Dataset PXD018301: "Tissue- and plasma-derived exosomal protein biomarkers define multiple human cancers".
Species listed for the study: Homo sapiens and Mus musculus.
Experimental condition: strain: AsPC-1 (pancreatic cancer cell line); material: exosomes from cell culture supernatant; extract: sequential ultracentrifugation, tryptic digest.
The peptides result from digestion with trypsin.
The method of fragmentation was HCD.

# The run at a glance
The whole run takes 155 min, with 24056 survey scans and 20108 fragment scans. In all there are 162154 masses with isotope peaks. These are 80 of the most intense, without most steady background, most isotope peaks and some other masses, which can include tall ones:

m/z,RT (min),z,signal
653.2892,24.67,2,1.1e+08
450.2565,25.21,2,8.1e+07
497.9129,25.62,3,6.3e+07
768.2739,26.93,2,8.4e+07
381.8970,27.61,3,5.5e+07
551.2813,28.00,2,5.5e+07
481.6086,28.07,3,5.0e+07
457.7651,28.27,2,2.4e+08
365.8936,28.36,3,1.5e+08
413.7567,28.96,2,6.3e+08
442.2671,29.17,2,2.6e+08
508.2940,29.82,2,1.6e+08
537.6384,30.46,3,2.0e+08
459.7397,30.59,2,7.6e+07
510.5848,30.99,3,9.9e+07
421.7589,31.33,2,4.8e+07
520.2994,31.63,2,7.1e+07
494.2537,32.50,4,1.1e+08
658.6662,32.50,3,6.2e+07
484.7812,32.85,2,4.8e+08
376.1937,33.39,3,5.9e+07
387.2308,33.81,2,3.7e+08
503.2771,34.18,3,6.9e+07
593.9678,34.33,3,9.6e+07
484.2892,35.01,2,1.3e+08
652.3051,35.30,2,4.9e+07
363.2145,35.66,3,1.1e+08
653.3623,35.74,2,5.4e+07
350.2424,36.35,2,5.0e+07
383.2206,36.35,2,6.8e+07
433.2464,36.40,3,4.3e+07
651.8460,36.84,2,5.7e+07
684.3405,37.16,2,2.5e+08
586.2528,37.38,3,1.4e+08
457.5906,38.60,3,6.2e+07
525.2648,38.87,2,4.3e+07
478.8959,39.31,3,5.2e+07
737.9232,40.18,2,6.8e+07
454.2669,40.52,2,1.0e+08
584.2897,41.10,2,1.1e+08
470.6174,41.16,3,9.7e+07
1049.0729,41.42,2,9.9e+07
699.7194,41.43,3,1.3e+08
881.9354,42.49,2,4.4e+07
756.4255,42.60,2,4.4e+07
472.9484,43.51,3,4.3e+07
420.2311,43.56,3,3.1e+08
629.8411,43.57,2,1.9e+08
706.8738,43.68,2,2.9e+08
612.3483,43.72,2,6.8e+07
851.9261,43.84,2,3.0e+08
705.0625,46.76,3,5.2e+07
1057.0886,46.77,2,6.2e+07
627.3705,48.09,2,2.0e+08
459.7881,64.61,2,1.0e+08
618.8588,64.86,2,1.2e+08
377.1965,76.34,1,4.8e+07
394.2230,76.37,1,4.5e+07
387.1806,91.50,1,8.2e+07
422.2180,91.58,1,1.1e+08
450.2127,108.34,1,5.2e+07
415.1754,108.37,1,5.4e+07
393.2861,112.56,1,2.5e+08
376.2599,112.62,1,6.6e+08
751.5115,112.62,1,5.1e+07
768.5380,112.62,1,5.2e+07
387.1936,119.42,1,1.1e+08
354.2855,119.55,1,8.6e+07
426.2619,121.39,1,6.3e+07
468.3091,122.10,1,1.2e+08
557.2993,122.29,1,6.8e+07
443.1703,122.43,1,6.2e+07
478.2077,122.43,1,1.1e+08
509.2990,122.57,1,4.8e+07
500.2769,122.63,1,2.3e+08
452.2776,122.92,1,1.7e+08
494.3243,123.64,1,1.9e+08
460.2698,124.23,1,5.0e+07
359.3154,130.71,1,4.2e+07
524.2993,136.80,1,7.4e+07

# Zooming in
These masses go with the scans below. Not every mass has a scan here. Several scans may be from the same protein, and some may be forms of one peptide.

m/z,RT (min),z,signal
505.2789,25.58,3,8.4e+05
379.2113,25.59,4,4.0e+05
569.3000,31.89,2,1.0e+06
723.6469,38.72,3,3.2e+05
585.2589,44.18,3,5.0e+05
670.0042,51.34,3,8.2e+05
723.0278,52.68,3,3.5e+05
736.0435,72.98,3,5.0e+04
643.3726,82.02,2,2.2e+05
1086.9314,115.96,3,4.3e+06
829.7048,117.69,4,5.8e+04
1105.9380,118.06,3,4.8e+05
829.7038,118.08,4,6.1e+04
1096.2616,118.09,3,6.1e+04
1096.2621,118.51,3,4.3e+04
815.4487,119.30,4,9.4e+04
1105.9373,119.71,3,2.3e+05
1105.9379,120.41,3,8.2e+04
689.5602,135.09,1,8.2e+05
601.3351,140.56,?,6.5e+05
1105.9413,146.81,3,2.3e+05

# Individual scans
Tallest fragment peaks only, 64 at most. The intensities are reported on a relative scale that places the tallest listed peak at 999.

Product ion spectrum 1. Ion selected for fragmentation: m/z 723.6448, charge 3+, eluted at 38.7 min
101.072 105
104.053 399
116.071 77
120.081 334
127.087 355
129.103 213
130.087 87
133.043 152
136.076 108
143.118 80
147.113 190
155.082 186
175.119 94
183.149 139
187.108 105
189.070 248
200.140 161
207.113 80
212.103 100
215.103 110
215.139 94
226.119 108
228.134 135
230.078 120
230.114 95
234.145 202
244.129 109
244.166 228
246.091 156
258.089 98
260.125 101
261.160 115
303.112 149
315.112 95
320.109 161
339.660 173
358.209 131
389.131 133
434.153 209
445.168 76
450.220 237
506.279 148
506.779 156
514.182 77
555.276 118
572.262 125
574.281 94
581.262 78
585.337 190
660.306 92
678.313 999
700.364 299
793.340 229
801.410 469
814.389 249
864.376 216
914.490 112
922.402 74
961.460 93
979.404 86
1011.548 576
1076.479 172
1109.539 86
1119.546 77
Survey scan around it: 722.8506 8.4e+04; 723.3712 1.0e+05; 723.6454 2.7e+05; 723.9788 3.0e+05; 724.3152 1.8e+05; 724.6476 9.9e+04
Peptide call: GPC(cam)TRIEFDNDADPMSESK
Est. probability: 0.99
Annotated peaks:
mz,ion
104.053,imm(M)
120.081,imm(F)
127.087,a2
129.103,y1-H2O
130.087,y1-NH3
133.043,imm(C(cam))
147.113,y1
155.082,b2
230.078,DN internal
234.145,y2
258.089,PC(cam) internal
315.112,b3
339.660,y6++
450.220,y4
572.262,b5
581.262,y5
660.306,y6-H2O
678.313,y6
793.340,y7
814.389,b7
864.376,y8
961.460,b8
979.404,y9
1076.479,b9

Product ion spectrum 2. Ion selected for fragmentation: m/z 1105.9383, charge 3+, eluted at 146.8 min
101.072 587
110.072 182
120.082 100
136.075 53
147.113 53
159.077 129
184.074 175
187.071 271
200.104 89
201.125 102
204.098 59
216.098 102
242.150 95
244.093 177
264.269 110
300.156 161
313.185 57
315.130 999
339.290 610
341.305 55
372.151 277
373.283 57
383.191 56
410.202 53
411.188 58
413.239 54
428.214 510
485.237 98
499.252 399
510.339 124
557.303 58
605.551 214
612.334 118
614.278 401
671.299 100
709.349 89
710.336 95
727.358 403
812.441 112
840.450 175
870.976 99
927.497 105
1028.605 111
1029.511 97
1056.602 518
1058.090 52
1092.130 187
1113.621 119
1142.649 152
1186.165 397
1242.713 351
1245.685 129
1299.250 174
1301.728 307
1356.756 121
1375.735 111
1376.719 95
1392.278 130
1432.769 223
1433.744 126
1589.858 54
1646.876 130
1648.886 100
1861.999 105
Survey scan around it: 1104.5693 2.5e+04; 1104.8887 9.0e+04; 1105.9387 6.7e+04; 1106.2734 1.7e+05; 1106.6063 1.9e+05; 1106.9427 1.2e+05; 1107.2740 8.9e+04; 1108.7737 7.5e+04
Peptide call: DAQIADILSTAGTVVTITIMPTFIFE(cam)HIIK
Est. probability: 0.35
Annotated peaks:
mz,ion
101.072,imm(Q)
110.072,imm(H)
120.082,imm(F)
147.113,y1
159.077,a2
187.071,b2
200.104,AQ internal
201.125,LS internal
242.150,QI internal
300.156,IAD internal
313.185,AQI internal
315.130,b3
373.283,y3
410.202,b4-H2O
411.188,b4-NH3
413.239,y6-H2O++
428.214,b4
499.252,b5
510.339,y4
614.278,b6
709.349,b7-H2O
710.336,b7-NH3
727.358,b7
840.450,b8
1186.165,y21-H2O++
1301.728,y10
1432.769,y11

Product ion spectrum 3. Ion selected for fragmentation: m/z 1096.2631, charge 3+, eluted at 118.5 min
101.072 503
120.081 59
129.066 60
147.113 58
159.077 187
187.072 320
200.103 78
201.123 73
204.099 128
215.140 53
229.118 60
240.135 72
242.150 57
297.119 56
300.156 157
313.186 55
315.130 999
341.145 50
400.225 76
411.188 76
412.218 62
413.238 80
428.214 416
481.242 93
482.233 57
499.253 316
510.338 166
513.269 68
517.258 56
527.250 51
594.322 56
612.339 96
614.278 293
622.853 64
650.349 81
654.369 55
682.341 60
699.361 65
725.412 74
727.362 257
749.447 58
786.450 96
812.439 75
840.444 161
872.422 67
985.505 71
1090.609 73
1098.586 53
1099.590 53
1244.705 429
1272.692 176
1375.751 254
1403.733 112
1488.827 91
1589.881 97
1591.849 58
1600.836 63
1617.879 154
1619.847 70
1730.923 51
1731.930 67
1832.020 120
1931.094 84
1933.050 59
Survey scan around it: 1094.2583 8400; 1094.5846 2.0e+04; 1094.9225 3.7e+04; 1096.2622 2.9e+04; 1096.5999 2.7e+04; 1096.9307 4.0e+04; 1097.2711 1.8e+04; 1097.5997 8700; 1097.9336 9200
Peptide call: DAQIADILSTAGTVVTIT(fo)IMPTFIFEHIIK
Est. probability: 0.60
Other candidates: DAQIADILSTAGTVVT(fo)ITIMPTFIFEHIIK [0.20]; DAQIADILS(fo)TAGTVVTITIMPTFIFEHIIK [0.05]
The doubt is over which residue is modified.
Annotated peaks (first sequence):
mz,ion
101.072,imm(Q)
120.081,imm(F)
129.066,AG internal
147.113,y1
159.077,a2
187.072,b2
200.103,AQ internal
201.123,LS internal
215.140,TI internal
229.118,DI internal
242.150,QI internal
297.119,b3-H2O
300.156,IAD internal
313.186,AQI internal
315.130,b3
411.188,b4-NH3
413.238,IADI internal
428.214,b4
481.242,b5-H2O
499.253,b5
510.338,y4
614.278,b6
622.853,y10++
727.362,b7
786.450,y6
840.444,b8
1244.705,y10
1375.751,y11
1488.827,y12
1600.836,y13-NH3
1617.879,y13
1832.020,y15
1931.094,y16

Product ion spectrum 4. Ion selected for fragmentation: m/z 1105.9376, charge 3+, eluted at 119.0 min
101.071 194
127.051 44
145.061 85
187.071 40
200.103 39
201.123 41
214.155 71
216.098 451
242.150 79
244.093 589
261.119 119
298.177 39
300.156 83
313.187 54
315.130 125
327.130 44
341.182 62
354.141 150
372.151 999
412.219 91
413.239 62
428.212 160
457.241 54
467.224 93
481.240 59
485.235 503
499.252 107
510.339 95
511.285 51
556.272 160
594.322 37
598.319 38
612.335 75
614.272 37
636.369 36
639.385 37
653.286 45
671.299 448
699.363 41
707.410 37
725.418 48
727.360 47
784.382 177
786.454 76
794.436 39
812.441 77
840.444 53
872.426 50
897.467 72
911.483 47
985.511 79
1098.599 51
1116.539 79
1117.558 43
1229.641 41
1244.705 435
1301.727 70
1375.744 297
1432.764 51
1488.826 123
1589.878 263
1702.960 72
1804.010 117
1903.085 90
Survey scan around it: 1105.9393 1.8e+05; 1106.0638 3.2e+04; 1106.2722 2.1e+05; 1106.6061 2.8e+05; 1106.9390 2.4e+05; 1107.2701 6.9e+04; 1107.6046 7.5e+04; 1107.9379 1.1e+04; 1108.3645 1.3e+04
Peptide call: (cam)-DAQIADILSTAGTVVTITIMPTFIFEHIIK
Est. probability: 0.70
Annotated peaks:
mz,ion
101.071,imm(Q)
145.061,a1
187.071,AD internal
200.103,AQ internal
201.123,LS internal
214.155,QI-CO internal
216.098,a2
242.150,QI internal
244.093,b2
300.156,IAD internal
313.187,AQI internal
354.141,b3-H2O
372.151,b3
413.239,IADI internal
428.212,QIAD internal
457.241,a4
467.224,b4-H2O
485.235,b4
510.339,y4
556.272,b5
639.385,y5
653.286,b6-H2O
671.299,b6
784.382,b7
786.454,y6
897.467,b8
1244.705,y10
1375.744,y11
1488.826,y12
1589.878,y13
1702.960,y14
1804.010,y15
1903.085,y16

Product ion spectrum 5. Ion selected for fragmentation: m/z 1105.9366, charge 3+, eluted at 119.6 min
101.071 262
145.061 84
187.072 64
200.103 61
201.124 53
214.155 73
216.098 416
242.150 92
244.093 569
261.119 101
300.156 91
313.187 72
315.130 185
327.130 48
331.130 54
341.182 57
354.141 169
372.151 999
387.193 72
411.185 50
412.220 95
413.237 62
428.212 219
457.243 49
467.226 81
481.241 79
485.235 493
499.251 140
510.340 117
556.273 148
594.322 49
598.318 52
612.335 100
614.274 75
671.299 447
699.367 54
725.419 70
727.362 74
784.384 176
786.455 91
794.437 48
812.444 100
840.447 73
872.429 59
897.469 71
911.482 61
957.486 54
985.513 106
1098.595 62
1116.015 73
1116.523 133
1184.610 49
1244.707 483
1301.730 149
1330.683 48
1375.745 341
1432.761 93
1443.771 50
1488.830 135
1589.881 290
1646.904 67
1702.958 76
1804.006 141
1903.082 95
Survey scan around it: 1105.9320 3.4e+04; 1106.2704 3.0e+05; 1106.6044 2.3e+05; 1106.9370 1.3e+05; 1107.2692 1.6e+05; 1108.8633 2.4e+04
Peptide call: (cam)-DAQIADILSTAGTVVTITIMPTFIFEHIIK
Est. probability: 0.70
Annotated peaks:
mz,ion
101.071,imm(Q)
145.061,a1
187.072,AD internal
200.103,AQ internal
201.124,LS internal
214.155,QI-CO internal
216.098,a2
242.150,QI internal
244.093,b2
300.156,IAD internal
313.187,AQI internal
354.141,b3-H2O
372.151,b3
413.237,IADI internal
428.212,QIAD internal
457.243,a4
467.226,b4-H2O
485.235,b4
510.340,y4
556.273,b5
671.299,b6
784.384,b7
786.455,y6
897.469,b8
1244.707,y10
1375.745,y11
1488.830,y12
1589.881,y13
1702.958,y14
1804.006,y15
1903.082,y16

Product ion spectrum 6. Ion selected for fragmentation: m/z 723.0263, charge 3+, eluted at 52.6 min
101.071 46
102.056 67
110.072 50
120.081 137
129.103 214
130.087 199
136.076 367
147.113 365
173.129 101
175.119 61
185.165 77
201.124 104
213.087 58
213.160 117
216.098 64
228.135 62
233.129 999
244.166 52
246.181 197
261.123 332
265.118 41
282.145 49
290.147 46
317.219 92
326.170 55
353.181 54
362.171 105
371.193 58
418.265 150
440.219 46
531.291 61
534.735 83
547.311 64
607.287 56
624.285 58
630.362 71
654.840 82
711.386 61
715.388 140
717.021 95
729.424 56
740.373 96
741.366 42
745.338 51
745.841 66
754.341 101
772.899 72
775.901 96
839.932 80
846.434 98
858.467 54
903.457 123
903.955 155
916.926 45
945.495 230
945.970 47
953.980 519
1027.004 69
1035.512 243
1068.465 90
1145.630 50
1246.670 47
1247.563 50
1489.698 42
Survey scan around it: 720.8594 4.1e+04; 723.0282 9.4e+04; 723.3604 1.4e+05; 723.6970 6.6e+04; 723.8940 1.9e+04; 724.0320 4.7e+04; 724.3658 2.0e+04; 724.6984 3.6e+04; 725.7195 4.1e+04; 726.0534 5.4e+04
Peptide call: PYTNFDAERDALNIETAVK
Est. probability: 0.99
Annotated peaks:
mz,ion
102.056,imm(E)
120.081,imm(F)
129.103,y1-H2O
130.087,y1-NH3
136.076,imm(Y)
147.113,y1
201.124,y4-NH3++
216.098,TN internal
228.135,LN internal
233.129,a2
246.181,y2
261.123,b2
265.118,YT internal
317.219,y3
362.171,b3
418.265,y4
547.311,y5
715.388,y13++
717.021,precursor-H2O+++
745.338,b13-H2O++
745.841,b13-H2O++ M+1
754.341,b13++
772.899,y14++
846.434,y15++
903.457,y16++
903.955,y16++ M+1
916.926,b16-H2O++
953.980,y17++
1027.004,y18-NH3++
1035.512,y18++

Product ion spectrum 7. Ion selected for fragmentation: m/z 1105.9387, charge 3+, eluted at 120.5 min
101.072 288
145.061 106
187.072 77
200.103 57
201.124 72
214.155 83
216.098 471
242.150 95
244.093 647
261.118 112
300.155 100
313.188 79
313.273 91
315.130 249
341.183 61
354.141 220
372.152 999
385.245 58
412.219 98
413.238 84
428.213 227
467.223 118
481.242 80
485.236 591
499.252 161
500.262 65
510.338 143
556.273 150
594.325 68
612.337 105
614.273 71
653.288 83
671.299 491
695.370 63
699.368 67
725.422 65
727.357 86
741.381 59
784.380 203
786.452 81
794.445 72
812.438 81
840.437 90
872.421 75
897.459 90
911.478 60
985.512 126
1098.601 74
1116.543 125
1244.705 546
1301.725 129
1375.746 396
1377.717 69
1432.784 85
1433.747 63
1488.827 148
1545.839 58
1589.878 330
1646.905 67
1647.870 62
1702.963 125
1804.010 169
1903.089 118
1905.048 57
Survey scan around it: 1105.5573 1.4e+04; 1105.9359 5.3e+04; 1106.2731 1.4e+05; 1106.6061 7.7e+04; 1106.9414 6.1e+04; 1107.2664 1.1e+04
Peptide call: (cam)-DAQIADILSTAGTVVTITIMPTFIFEHIIK
Est. probability: 0.65
Other candidates: D(cam)AQIADILSTAGTVVTITIMPTFIFEHIIK [0.05]
The doubt is over which residue is modified.
Annotated peaks (first sequence):
mz,ion
101.072,imm(Q)
145.061,a1
187.072,AD internal
200.103,AQ internal
201.124,LS internal
214.155,QI-CO internal
216.098,a2
242.150,QI internal
244.093,b2
300.155,IAD internal
313.188,AQI internal
354.141,b3-H2O
372.152,b3
413.238,IADI internal
428.213,QIAD internal
467.223,b4-H2O
485.236,b4
510.338,y4
556.273,b5
653.288,b6-H2O
671.299,b6
784.380,b7
786.452,y6
1244.705,y10
1375.746,y11
1488.827,y12
1589.878,y13
1702.963,y14
1804.010,y15
1903.089,y16

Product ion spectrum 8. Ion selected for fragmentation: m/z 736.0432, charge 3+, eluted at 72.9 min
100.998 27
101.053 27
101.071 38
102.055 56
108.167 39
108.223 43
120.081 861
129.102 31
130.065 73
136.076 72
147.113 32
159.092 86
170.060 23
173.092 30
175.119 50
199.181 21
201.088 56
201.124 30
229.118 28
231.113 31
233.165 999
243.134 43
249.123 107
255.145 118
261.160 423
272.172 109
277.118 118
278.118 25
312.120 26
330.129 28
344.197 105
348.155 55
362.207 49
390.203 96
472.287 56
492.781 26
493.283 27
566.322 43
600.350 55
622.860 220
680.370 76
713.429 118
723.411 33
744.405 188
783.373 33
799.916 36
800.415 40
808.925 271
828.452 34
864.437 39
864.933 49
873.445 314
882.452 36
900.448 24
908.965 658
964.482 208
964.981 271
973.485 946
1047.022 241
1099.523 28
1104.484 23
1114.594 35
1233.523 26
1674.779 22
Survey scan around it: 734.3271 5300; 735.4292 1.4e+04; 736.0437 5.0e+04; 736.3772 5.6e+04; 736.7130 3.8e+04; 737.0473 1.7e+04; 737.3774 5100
Peptide call: LFEAEEQDLFRDIQSLPR
Est. probability: 0.99
Annotated peaks:
mz,ion
101.071,imm(Q)
102.055,imm(E)
120.081,imm(F)
173.092,EA-CO internal
175.119,y1
201.088,EA internal
201.124,SL internal
229.118,DL internal
233.165,a2
249.123,FE-CO internal
255.145,y2-NH3
261.160,b2
272.172,y2
277.118,FE internal
312.120,EAE-H2O internal
330.129,EAE internal
348.155,FEA internal
362.207,a3
390.203,b3
472.287,y4
492.781,y8++
493.283,y8++ M+1
566.322,y9++
600.350,y5
622.860,y10++
680.370,y11++
713.429,y6
744.405,y12++
799.916,y13-H2O++
800.415,y13-NH3++
808.925,y13++
828.452,y7
864.437,y14-H2O++
864.933,y14-NH3++
873.445,y14++
900.448,y15-NH3++
908.965,y15++
964.482,y16-H2O++
964.981,y16-NH3++
973.485,y16++
1047.022,y17++
1114.594,y9-NH3

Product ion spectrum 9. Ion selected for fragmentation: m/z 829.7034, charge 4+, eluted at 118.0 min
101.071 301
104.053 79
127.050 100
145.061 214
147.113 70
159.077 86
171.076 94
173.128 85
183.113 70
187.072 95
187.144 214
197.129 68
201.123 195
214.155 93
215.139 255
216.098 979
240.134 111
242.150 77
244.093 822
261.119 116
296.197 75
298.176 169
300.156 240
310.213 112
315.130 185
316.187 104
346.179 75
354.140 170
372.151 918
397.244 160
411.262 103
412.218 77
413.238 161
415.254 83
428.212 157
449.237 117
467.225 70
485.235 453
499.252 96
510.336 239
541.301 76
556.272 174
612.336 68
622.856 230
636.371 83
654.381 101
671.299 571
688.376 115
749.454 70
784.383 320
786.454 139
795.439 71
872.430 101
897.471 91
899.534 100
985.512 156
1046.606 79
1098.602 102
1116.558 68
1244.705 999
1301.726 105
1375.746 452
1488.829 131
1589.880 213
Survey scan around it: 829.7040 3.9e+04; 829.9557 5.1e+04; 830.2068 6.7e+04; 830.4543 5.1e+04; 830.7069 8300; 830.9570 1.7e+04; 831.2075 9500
Peptide call: (cam)-DAQIADILSTAGTVVTITIMPTFIFEHIIK
Est. probability: 0.70
Annotated peaks:
mz,ion
101.071,imm(Q)
104.053,imm(M)
145.061,a1
147.113,y1
159.077,GT internal
173.128,LS-CO internal
183.113,LS-H2O internal
187.072,AD internal
187.144,y3++
197.129,TI-H2O internal
201.123,LS internal
214.155,QI-CO internal
215.139,TI internal
216.098,a2
242.150,QI internal
244.093,b2
298.176,TIT-H2O internal
300.156,IAD internal
316.187,TIT internal
346.179,TIM internal
354.140,b3-H2O
372.151,b3
413.238,IADI internal
415.254,ILST internal
428.212,QIAD internal
467.225,b4-H2O
485.235,b4
510.336,y4
556.272,b5
622.856,y10++
671.299,b6
688.376,y11++
784.383,b7
786.454,y6
795.439,y13++
897.471,b8
899.534,y7
1046.606,y8
1244.705,y10
1375.746,y11
1488.829,y12
1589.880,y13

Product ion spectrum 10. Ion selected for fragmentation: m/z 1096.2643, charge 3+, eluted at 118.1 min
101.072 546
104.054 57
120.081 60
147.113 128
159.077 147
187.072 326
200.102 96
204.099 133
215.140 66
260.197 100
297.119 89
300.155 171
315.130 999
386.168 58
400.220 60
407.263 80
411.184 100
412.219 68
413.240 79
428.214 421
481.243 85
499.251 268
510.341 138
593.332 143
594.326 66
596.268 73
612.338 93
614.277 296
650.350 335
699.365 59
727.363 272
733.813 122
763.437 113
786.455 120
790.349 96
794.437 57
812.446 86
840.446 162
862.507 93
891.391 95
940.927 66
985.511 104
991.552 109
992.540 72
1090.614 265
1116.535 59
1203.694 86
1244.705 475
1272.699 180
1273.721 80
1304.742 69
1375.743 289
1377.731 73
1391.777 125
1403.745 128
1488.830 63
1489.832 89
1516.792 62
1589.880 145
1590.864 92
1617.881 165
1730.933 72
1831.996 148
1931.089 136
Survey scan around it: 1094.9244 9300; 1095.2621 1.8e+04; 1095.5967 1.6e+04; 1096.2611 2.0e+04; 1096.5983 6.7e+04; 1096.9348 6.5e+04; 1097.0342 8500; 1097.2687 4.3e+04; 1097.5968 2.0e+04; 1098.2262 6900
Peptide call: DAQIADILSTAGTVVTIT(fo)IMPTFIFEHIIK
Est. probability: 0.50
Other candidates: DAQIADILSTAGTVVT(fo)ITIMPTFIFEHIIK [0.35]
The doubt is over which residue is modified.
Annotated peaks (first sequence):
mz,ion
101.072,imm(Q)
104.054,imm(M)
120.081,imm(F)
147.113,y1
159.077,a2
187.072,b2
200.102,AQ internal
215.140,TI internal
260.197,y2
297.119,b3-H2O
300.155,IAD internal
315.130,b3
400.220,a4
411.184,b4-NH3
413.240,IADI internal
428.214,b4
481.243,b5-H2O
499.251,b5
510.341,y4
596.268,b6-H2O
614.277,b6
699.365,a7
727.363,b7
786.455,y6
812.446,a8
840.446,b8
991.552,y27+++
1244.705,y10
1375.743,y11
1488.830,y12
1489.832,y12 M+1
1617.881,y13
1831.996,y15
1931.089,y16

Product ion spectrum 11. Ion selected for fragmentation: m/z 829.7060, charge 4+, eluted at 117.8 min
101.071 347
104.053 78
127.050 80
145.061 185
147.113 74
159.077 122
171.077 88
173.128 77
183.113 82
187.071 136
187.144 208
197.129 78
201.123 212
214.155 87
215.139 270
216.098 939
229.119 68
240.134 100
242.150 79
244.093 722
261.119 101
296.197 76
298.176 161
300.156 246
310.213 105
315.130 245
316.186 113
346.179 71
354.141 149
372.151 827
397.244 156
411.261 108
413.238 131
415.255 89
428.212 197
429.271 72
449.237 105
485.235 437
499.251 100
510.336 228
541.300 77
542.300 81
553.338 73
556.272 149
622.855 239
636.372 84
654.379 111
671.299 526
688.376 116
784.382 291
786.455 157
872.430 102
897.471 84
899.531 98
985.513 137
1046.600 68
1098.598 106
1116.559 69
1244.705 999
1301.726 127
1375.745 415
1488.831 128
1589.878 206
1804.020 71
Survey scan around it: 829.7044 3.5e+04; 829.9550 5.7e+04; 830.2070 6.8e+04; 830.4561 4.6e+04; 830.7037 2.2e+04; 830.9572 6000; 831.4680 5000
Peptide call: (cam)-DAQIADILSTAGTVVTITIMPTFIFEHIIK
Est. probability: 0.70
Annotated peaks:
mz,ion
101.071,imm(Q)
104.053,imm(M)
145.061,a1
147.113,y1
159.077,GT internal
173.128,LS-CO internal
183.113,LS-H2O internal
187.071,AD internal
187.144,y3++
197.129,TI-H2O internal
201.123,LS internal
214.155,QI-CO internal
215.139,TI internal
216.098,a2
229.119,DI internal
242.150,QI internal
244.093,b2
298.176,TIT-H2O internal
300.156,IAD internal
316.186,TIT internal
346.179,TIM internal
354.141,b3-H2O
372.151,b3
413.238,IADI internal
415.255,ILST internal
428.212,QIAD internal
429.271,TITI internal
485.235,b4
510.336,y4
556.272,b5
622.855,y10++
671.299,b6
688.376,y11++
784.382,b7
786.455,y6
897.471,b8
899.531,y7
1046.600,y8
1244.705,y10
1375.745,y11
1488.831,y12
1589.878,y13
1804.020,y15

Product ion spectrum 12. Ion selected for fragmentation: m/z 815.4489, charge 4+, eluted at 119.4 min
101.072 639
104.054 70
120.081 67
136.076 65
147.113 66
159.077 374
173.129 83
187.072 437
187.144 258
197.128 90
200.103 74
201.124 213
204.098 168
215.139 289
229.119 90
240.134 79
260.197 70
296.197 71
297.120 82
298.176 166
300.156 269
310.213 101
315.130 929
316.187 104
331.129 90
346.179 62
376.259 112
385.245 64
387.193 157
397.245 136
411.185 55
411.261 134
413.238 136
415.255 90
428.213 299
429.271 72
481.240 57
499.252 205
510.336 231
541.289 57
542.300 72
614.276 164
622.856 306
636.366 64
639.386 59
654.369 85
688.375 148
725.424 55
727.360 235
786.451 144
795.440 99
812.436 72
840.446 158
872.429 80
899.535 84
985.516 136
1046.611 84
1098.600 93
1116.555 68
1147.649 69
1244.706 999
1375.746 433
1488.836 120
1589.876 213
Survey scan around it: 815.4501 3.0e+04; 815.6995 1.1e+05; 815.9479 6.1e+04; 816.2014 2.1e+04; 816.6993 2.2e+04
Peptide call: DAQIADILSTAGTVVTITIMPTFIFEHIIK
Est. probability: 0.99
Annotated peaks:
mz,ion
101.072,imm(Q)
104.054,imm(M)
120.081,imm(F)
147.113,y1
159.077,a2
173.129,LS-CO internal
187.072,b2
187.144,y3++
197.128,TI-H2O internal
200.103,AQ internal
201.124,LS internal
215.139,TI internal
229.119,DI internal
260.197,y2
297.120,b3-H2O
298.176,TIT-H2O internal
300.156,IAD internal
315.130,b3
316.187,TIT internal
346.179,TIM internal
411.185,b4-NH3
413.238,IADI internal
415.255,ILST internal
428.213,b4
429.271,TITI internal
481.240,b5-H2O
499.252,b5
510.336,y4
614.276,b6
622.856,y10++
639.386,y5
688.375,y11++
727.360,b7
786.451,y6
795.440,y13++
840.446,b8
899.535,y7
1046.611,y8
1147.649,y9
1244.706,y10
1375.746,y11
1488.836,y12
1589.876,y13

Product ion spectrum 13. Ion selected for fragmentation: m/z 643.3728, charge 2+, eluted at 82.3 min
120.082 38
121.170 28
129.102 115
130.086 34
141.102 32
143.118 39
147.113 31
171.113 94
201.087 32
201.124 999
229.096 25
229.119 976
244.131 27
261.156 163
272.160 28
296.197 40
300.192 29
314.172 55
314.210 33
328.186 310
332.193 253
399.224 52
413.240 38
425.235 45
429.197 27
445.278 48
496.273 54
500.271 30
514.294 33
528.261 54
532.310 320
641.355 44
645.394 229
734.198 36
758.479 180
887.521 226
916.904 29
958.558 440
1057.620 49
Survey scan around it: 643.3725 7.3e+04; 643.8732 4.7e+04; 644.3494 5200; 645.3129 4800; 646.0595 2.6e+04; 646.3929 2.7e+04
Peptide call: VEGLEALVNLTK
Est. probability: 0.80
Other candidates: VEGLELAVNLTK [0.10]
The peaks leave doubt about the order of one residue pair.
Annotated peaks (first sequence):
mz,ion
129.102,y1-H2O
130.086,y1-NH3
143.118,GL-CO internal
147.113,y1
171.113,GL internal
201.087,EA internal
201.124,a2
229.119,b2
314.172,LEA internal
399.224,b4
413.240,EALV internal
429.197,EGLE internal
500.271,a5
528.261,b5
758.479,y7
887.521,y8
1057.620,y10

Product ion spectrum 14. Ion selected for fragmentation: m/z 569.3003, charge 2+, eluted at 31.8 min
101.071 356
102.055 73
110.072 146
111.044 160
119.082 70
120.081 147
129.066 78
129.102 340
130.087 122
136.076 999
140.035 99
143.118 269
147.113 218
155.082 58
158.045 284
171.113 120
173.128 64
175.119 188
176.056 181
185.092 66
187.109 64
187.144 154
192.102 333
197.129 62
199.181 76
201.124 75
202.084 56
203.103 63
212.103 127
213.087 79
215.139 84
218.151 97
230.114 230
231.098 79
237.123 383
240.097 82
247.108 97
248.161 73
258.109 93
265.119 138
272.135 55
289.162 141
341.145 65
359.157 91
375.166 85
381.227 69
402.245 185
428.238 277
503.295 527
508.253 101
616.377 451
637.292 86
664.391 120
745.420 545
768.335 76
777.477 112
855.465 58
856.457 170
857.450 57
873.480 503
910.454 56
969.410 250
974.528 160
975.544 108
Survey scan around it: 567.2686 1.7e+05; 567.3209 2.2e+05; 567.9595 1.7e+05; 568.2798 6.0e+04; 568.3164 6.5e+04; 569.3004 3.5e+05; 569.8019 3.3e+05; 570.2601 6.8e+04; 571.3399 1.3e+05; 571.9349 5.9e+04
Peptide call: YTQELTLNR
Est. probability: 0.99
Annotated peaks:
mz,ion
101.071,imm(Q)
102.055,imm(E)
136.076,imm(Y)
175.119,y1
187.144,LT-CO internal
197.129,LT-H2O internal
212.103,TQ-H2O internal
215.139,LT internal
230.114,TQ internal
237.123,a2
240.097,QE-H2O internal
247.108,b2-H2O
258.109,QE internal
265.119,b2
272.135,y2-NH3
289.162,y2
341.145,TQE-H2O internal
359.157,TQE internal
375.166,b3-H2O
402.245,y3
428.238,y7-H2O++
503.295,y4
616.377,y5
745.420,y6
855.465,y7-H2O
856.457,y7-NH3
873.480,y7
974.528,y8

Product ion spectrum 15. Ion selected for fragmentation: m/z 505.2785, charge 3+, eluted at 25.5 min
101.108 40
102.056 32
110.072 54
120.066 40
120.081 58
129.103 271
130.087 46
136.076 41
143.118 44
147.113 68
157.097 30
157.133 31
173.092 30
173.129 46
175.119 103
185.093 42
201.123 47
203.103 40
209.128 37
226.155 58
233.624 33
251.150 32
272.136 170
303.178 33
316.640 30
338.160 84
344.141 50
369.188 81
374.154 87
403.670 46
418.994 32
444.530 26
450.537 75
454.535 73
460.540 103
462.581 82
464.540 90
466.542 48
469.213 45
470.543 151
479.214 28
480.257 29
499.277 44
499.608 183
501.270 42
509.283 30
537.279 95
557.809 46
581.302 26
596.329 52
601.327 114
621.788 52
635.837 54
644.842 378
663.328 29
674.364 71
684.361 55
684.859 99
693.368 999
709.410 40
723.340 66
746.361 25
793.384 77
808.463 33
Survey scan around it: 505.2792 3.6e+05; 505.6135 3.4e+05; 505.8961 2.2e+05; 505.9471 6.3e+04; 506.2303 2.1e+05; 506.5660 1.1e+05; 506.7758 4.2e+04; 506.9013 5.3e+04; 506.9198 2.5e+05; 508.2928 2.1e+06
Peptide call: KPSSLGNRPSAPFR
Est. probability: 0.99
Annotated peaks:
mz,ion
101.108,a1
120.081,imm(F)
157.097,b3++
173.129,SL-CO internal
175.119,y1
185.093,PS internal
201.123,SL internal
209.128,b2-NH3
226.155,b2
462.581,y13+++
499.277,precursor-H2O+++
499.608,precursor-NH3+++
501.270,y9++
557.809,y10++
601.327,y11++
635.837,y12-H2O++
644.842,y12++
674.364,y6
684.361,b7
684.859,y13-NH3++
693.368,y13++

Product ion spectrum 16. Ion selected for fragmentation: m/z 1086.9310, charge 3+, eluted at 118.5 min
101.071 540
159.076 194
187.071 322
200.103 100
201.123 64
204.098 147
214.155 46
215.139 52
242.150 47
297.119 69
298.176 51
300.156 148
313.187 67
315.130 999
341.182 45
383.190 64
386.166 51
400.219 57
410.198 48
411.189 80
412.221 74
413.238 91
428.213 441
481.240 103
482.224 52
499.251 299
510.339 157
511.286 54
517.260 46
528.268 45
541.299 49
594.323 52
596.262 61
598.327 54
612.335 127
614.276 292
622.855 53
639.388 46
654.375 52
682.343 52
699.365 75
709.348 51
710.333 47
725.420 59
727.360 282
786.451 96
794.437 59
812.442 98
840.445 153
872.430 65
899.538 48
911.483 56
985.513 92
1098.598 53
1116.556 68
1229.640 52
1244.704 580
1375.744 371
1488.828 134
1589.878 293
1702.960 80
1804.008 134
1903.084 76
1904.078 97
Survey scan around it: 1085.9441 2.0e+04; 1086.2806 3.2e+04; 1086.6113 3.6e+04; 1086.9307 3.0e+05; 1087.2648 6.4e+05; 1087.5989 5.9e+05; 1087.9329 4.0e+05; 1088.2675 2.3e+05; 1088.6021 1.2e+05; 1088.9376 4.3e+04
Same neutral mass as scan 12, in a different charge state. Recurring here: scan 12's y5, y6, y7, y10, y10++, y11, y12 and y13.
Peptide call: DAQIADILSTAGTVVTITIMPTFIFEHIIK
Est. probability: 0.99
Annotated peaks:
mz,ion
101.071,imm(Q)
159.076,a2
187.071,b2
200.103,AQ internal
201.123,LS internal
214.155,QI-CO internal
215.139,TI internal
242.150,QI internal
297.119,b3-H2O
300.156,IAD internal
313.187,AQI internal
315.130,b3
400.219,a4
411.189,b4-NH3
413.238,IADI internal
428.213,b4
481.240,b5-H2O
482.224,b5-NH3
499.251,b5
510.339,y4
596.262,b6-H2O
614.276,b6
622.855,y10++
639.388,y5
699.365,a7
709.348,b7-H2O
710.333,b7-NH3
727.360,b7
786.451,y6
840.445,b8
899.538,y7
1244.704,y10
1375.744,y11
1488.828,y12
1589.878,y13
1702.960,y14
1804.008,y15
1903.084,y16
1904.078,y16 M+1

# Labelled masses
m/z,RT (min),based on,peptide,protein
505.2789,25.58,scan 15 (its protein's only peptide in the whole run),KPSSLGNRPSAPFR,Gprc5b (rests on one peptide)
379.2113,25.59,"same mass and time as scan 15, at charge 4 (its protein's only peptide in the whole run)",KPSSLGNRPSAPFR,Gprc5b (rests on one peptide)
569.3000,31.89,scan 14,YTQELTLNR,Itga6
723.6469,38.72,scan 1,GPC(cam)TRIEFDNDADPMSESK,Itga6
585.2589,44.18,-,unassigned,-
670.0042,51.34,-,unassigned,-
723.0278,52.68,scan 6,PYTNFDAERDALNIETAVK,Anxa2
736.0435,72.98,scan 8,LFEAEEQDLFRDIQSLPR,EHD3
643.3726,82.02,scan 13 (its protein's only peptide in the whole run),VEGLEALVNLTK (uncertain),"Lrrcc1, if the peptide is right (rests on one peptide)"
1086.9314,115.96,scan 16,DAQIADILSTAGTVVTITIMPTFIFEHIIK,Sdcbp
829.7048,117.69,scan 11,(cam)-DAQIADILSTAGTVVTITIMPTFIFEHIIK (uncertain),"Sdcbp, if the peptide is right"
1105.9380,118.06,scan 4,(cam)-DAQIADILSTAGTVVTITIMPTFIFEHIIK (uncertain),"Sdcbp, if the peptide is right"
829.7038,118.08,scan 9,(cam)-DAQIADILSTAGTVVTITIMPTFIFEHIIK (uncertain),"Sdcbp, if the peptide is right"
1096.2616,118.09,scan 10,DAQIADILSTAGTVVTIT(fo)IMPTFIFEHIIK (site uncertain),Sdcbp
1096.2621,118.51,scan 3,DAQIADILSTAGTVVTIT(fo)IMPTFIFEHIIK (site uncertain),Sdcbp
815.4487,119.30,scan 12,DAQIADILSTAGTVVTITIMPTFIFEHIIK,Sdcbp
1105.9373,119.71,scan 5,(cam)-DAQIADILSTAGTVVTITIMPTFIFEHIIK (uncertain),"Sdcbp, if the peptide is right"
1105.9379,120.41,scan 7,(cam)-DAQIADILSTAGTVVTITIMPTFIFEHIIK (uncertain),"Sdcbp, if the peptide is right"
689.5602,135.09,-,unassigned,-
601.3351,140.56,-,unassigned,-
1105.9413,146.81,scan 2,DAQIADILSTAGTVVTITIMPTFIFE(cam)HIIK (only a guess),"Sdcbp, if the peptide is right"

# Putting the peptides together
- Scans 1 and 14: 2 peptides of Integrin alpha-6 (Itga6, Q61739, Mus musculus). These scans cover residues 92-110 and 548-556 of its 1091 residues.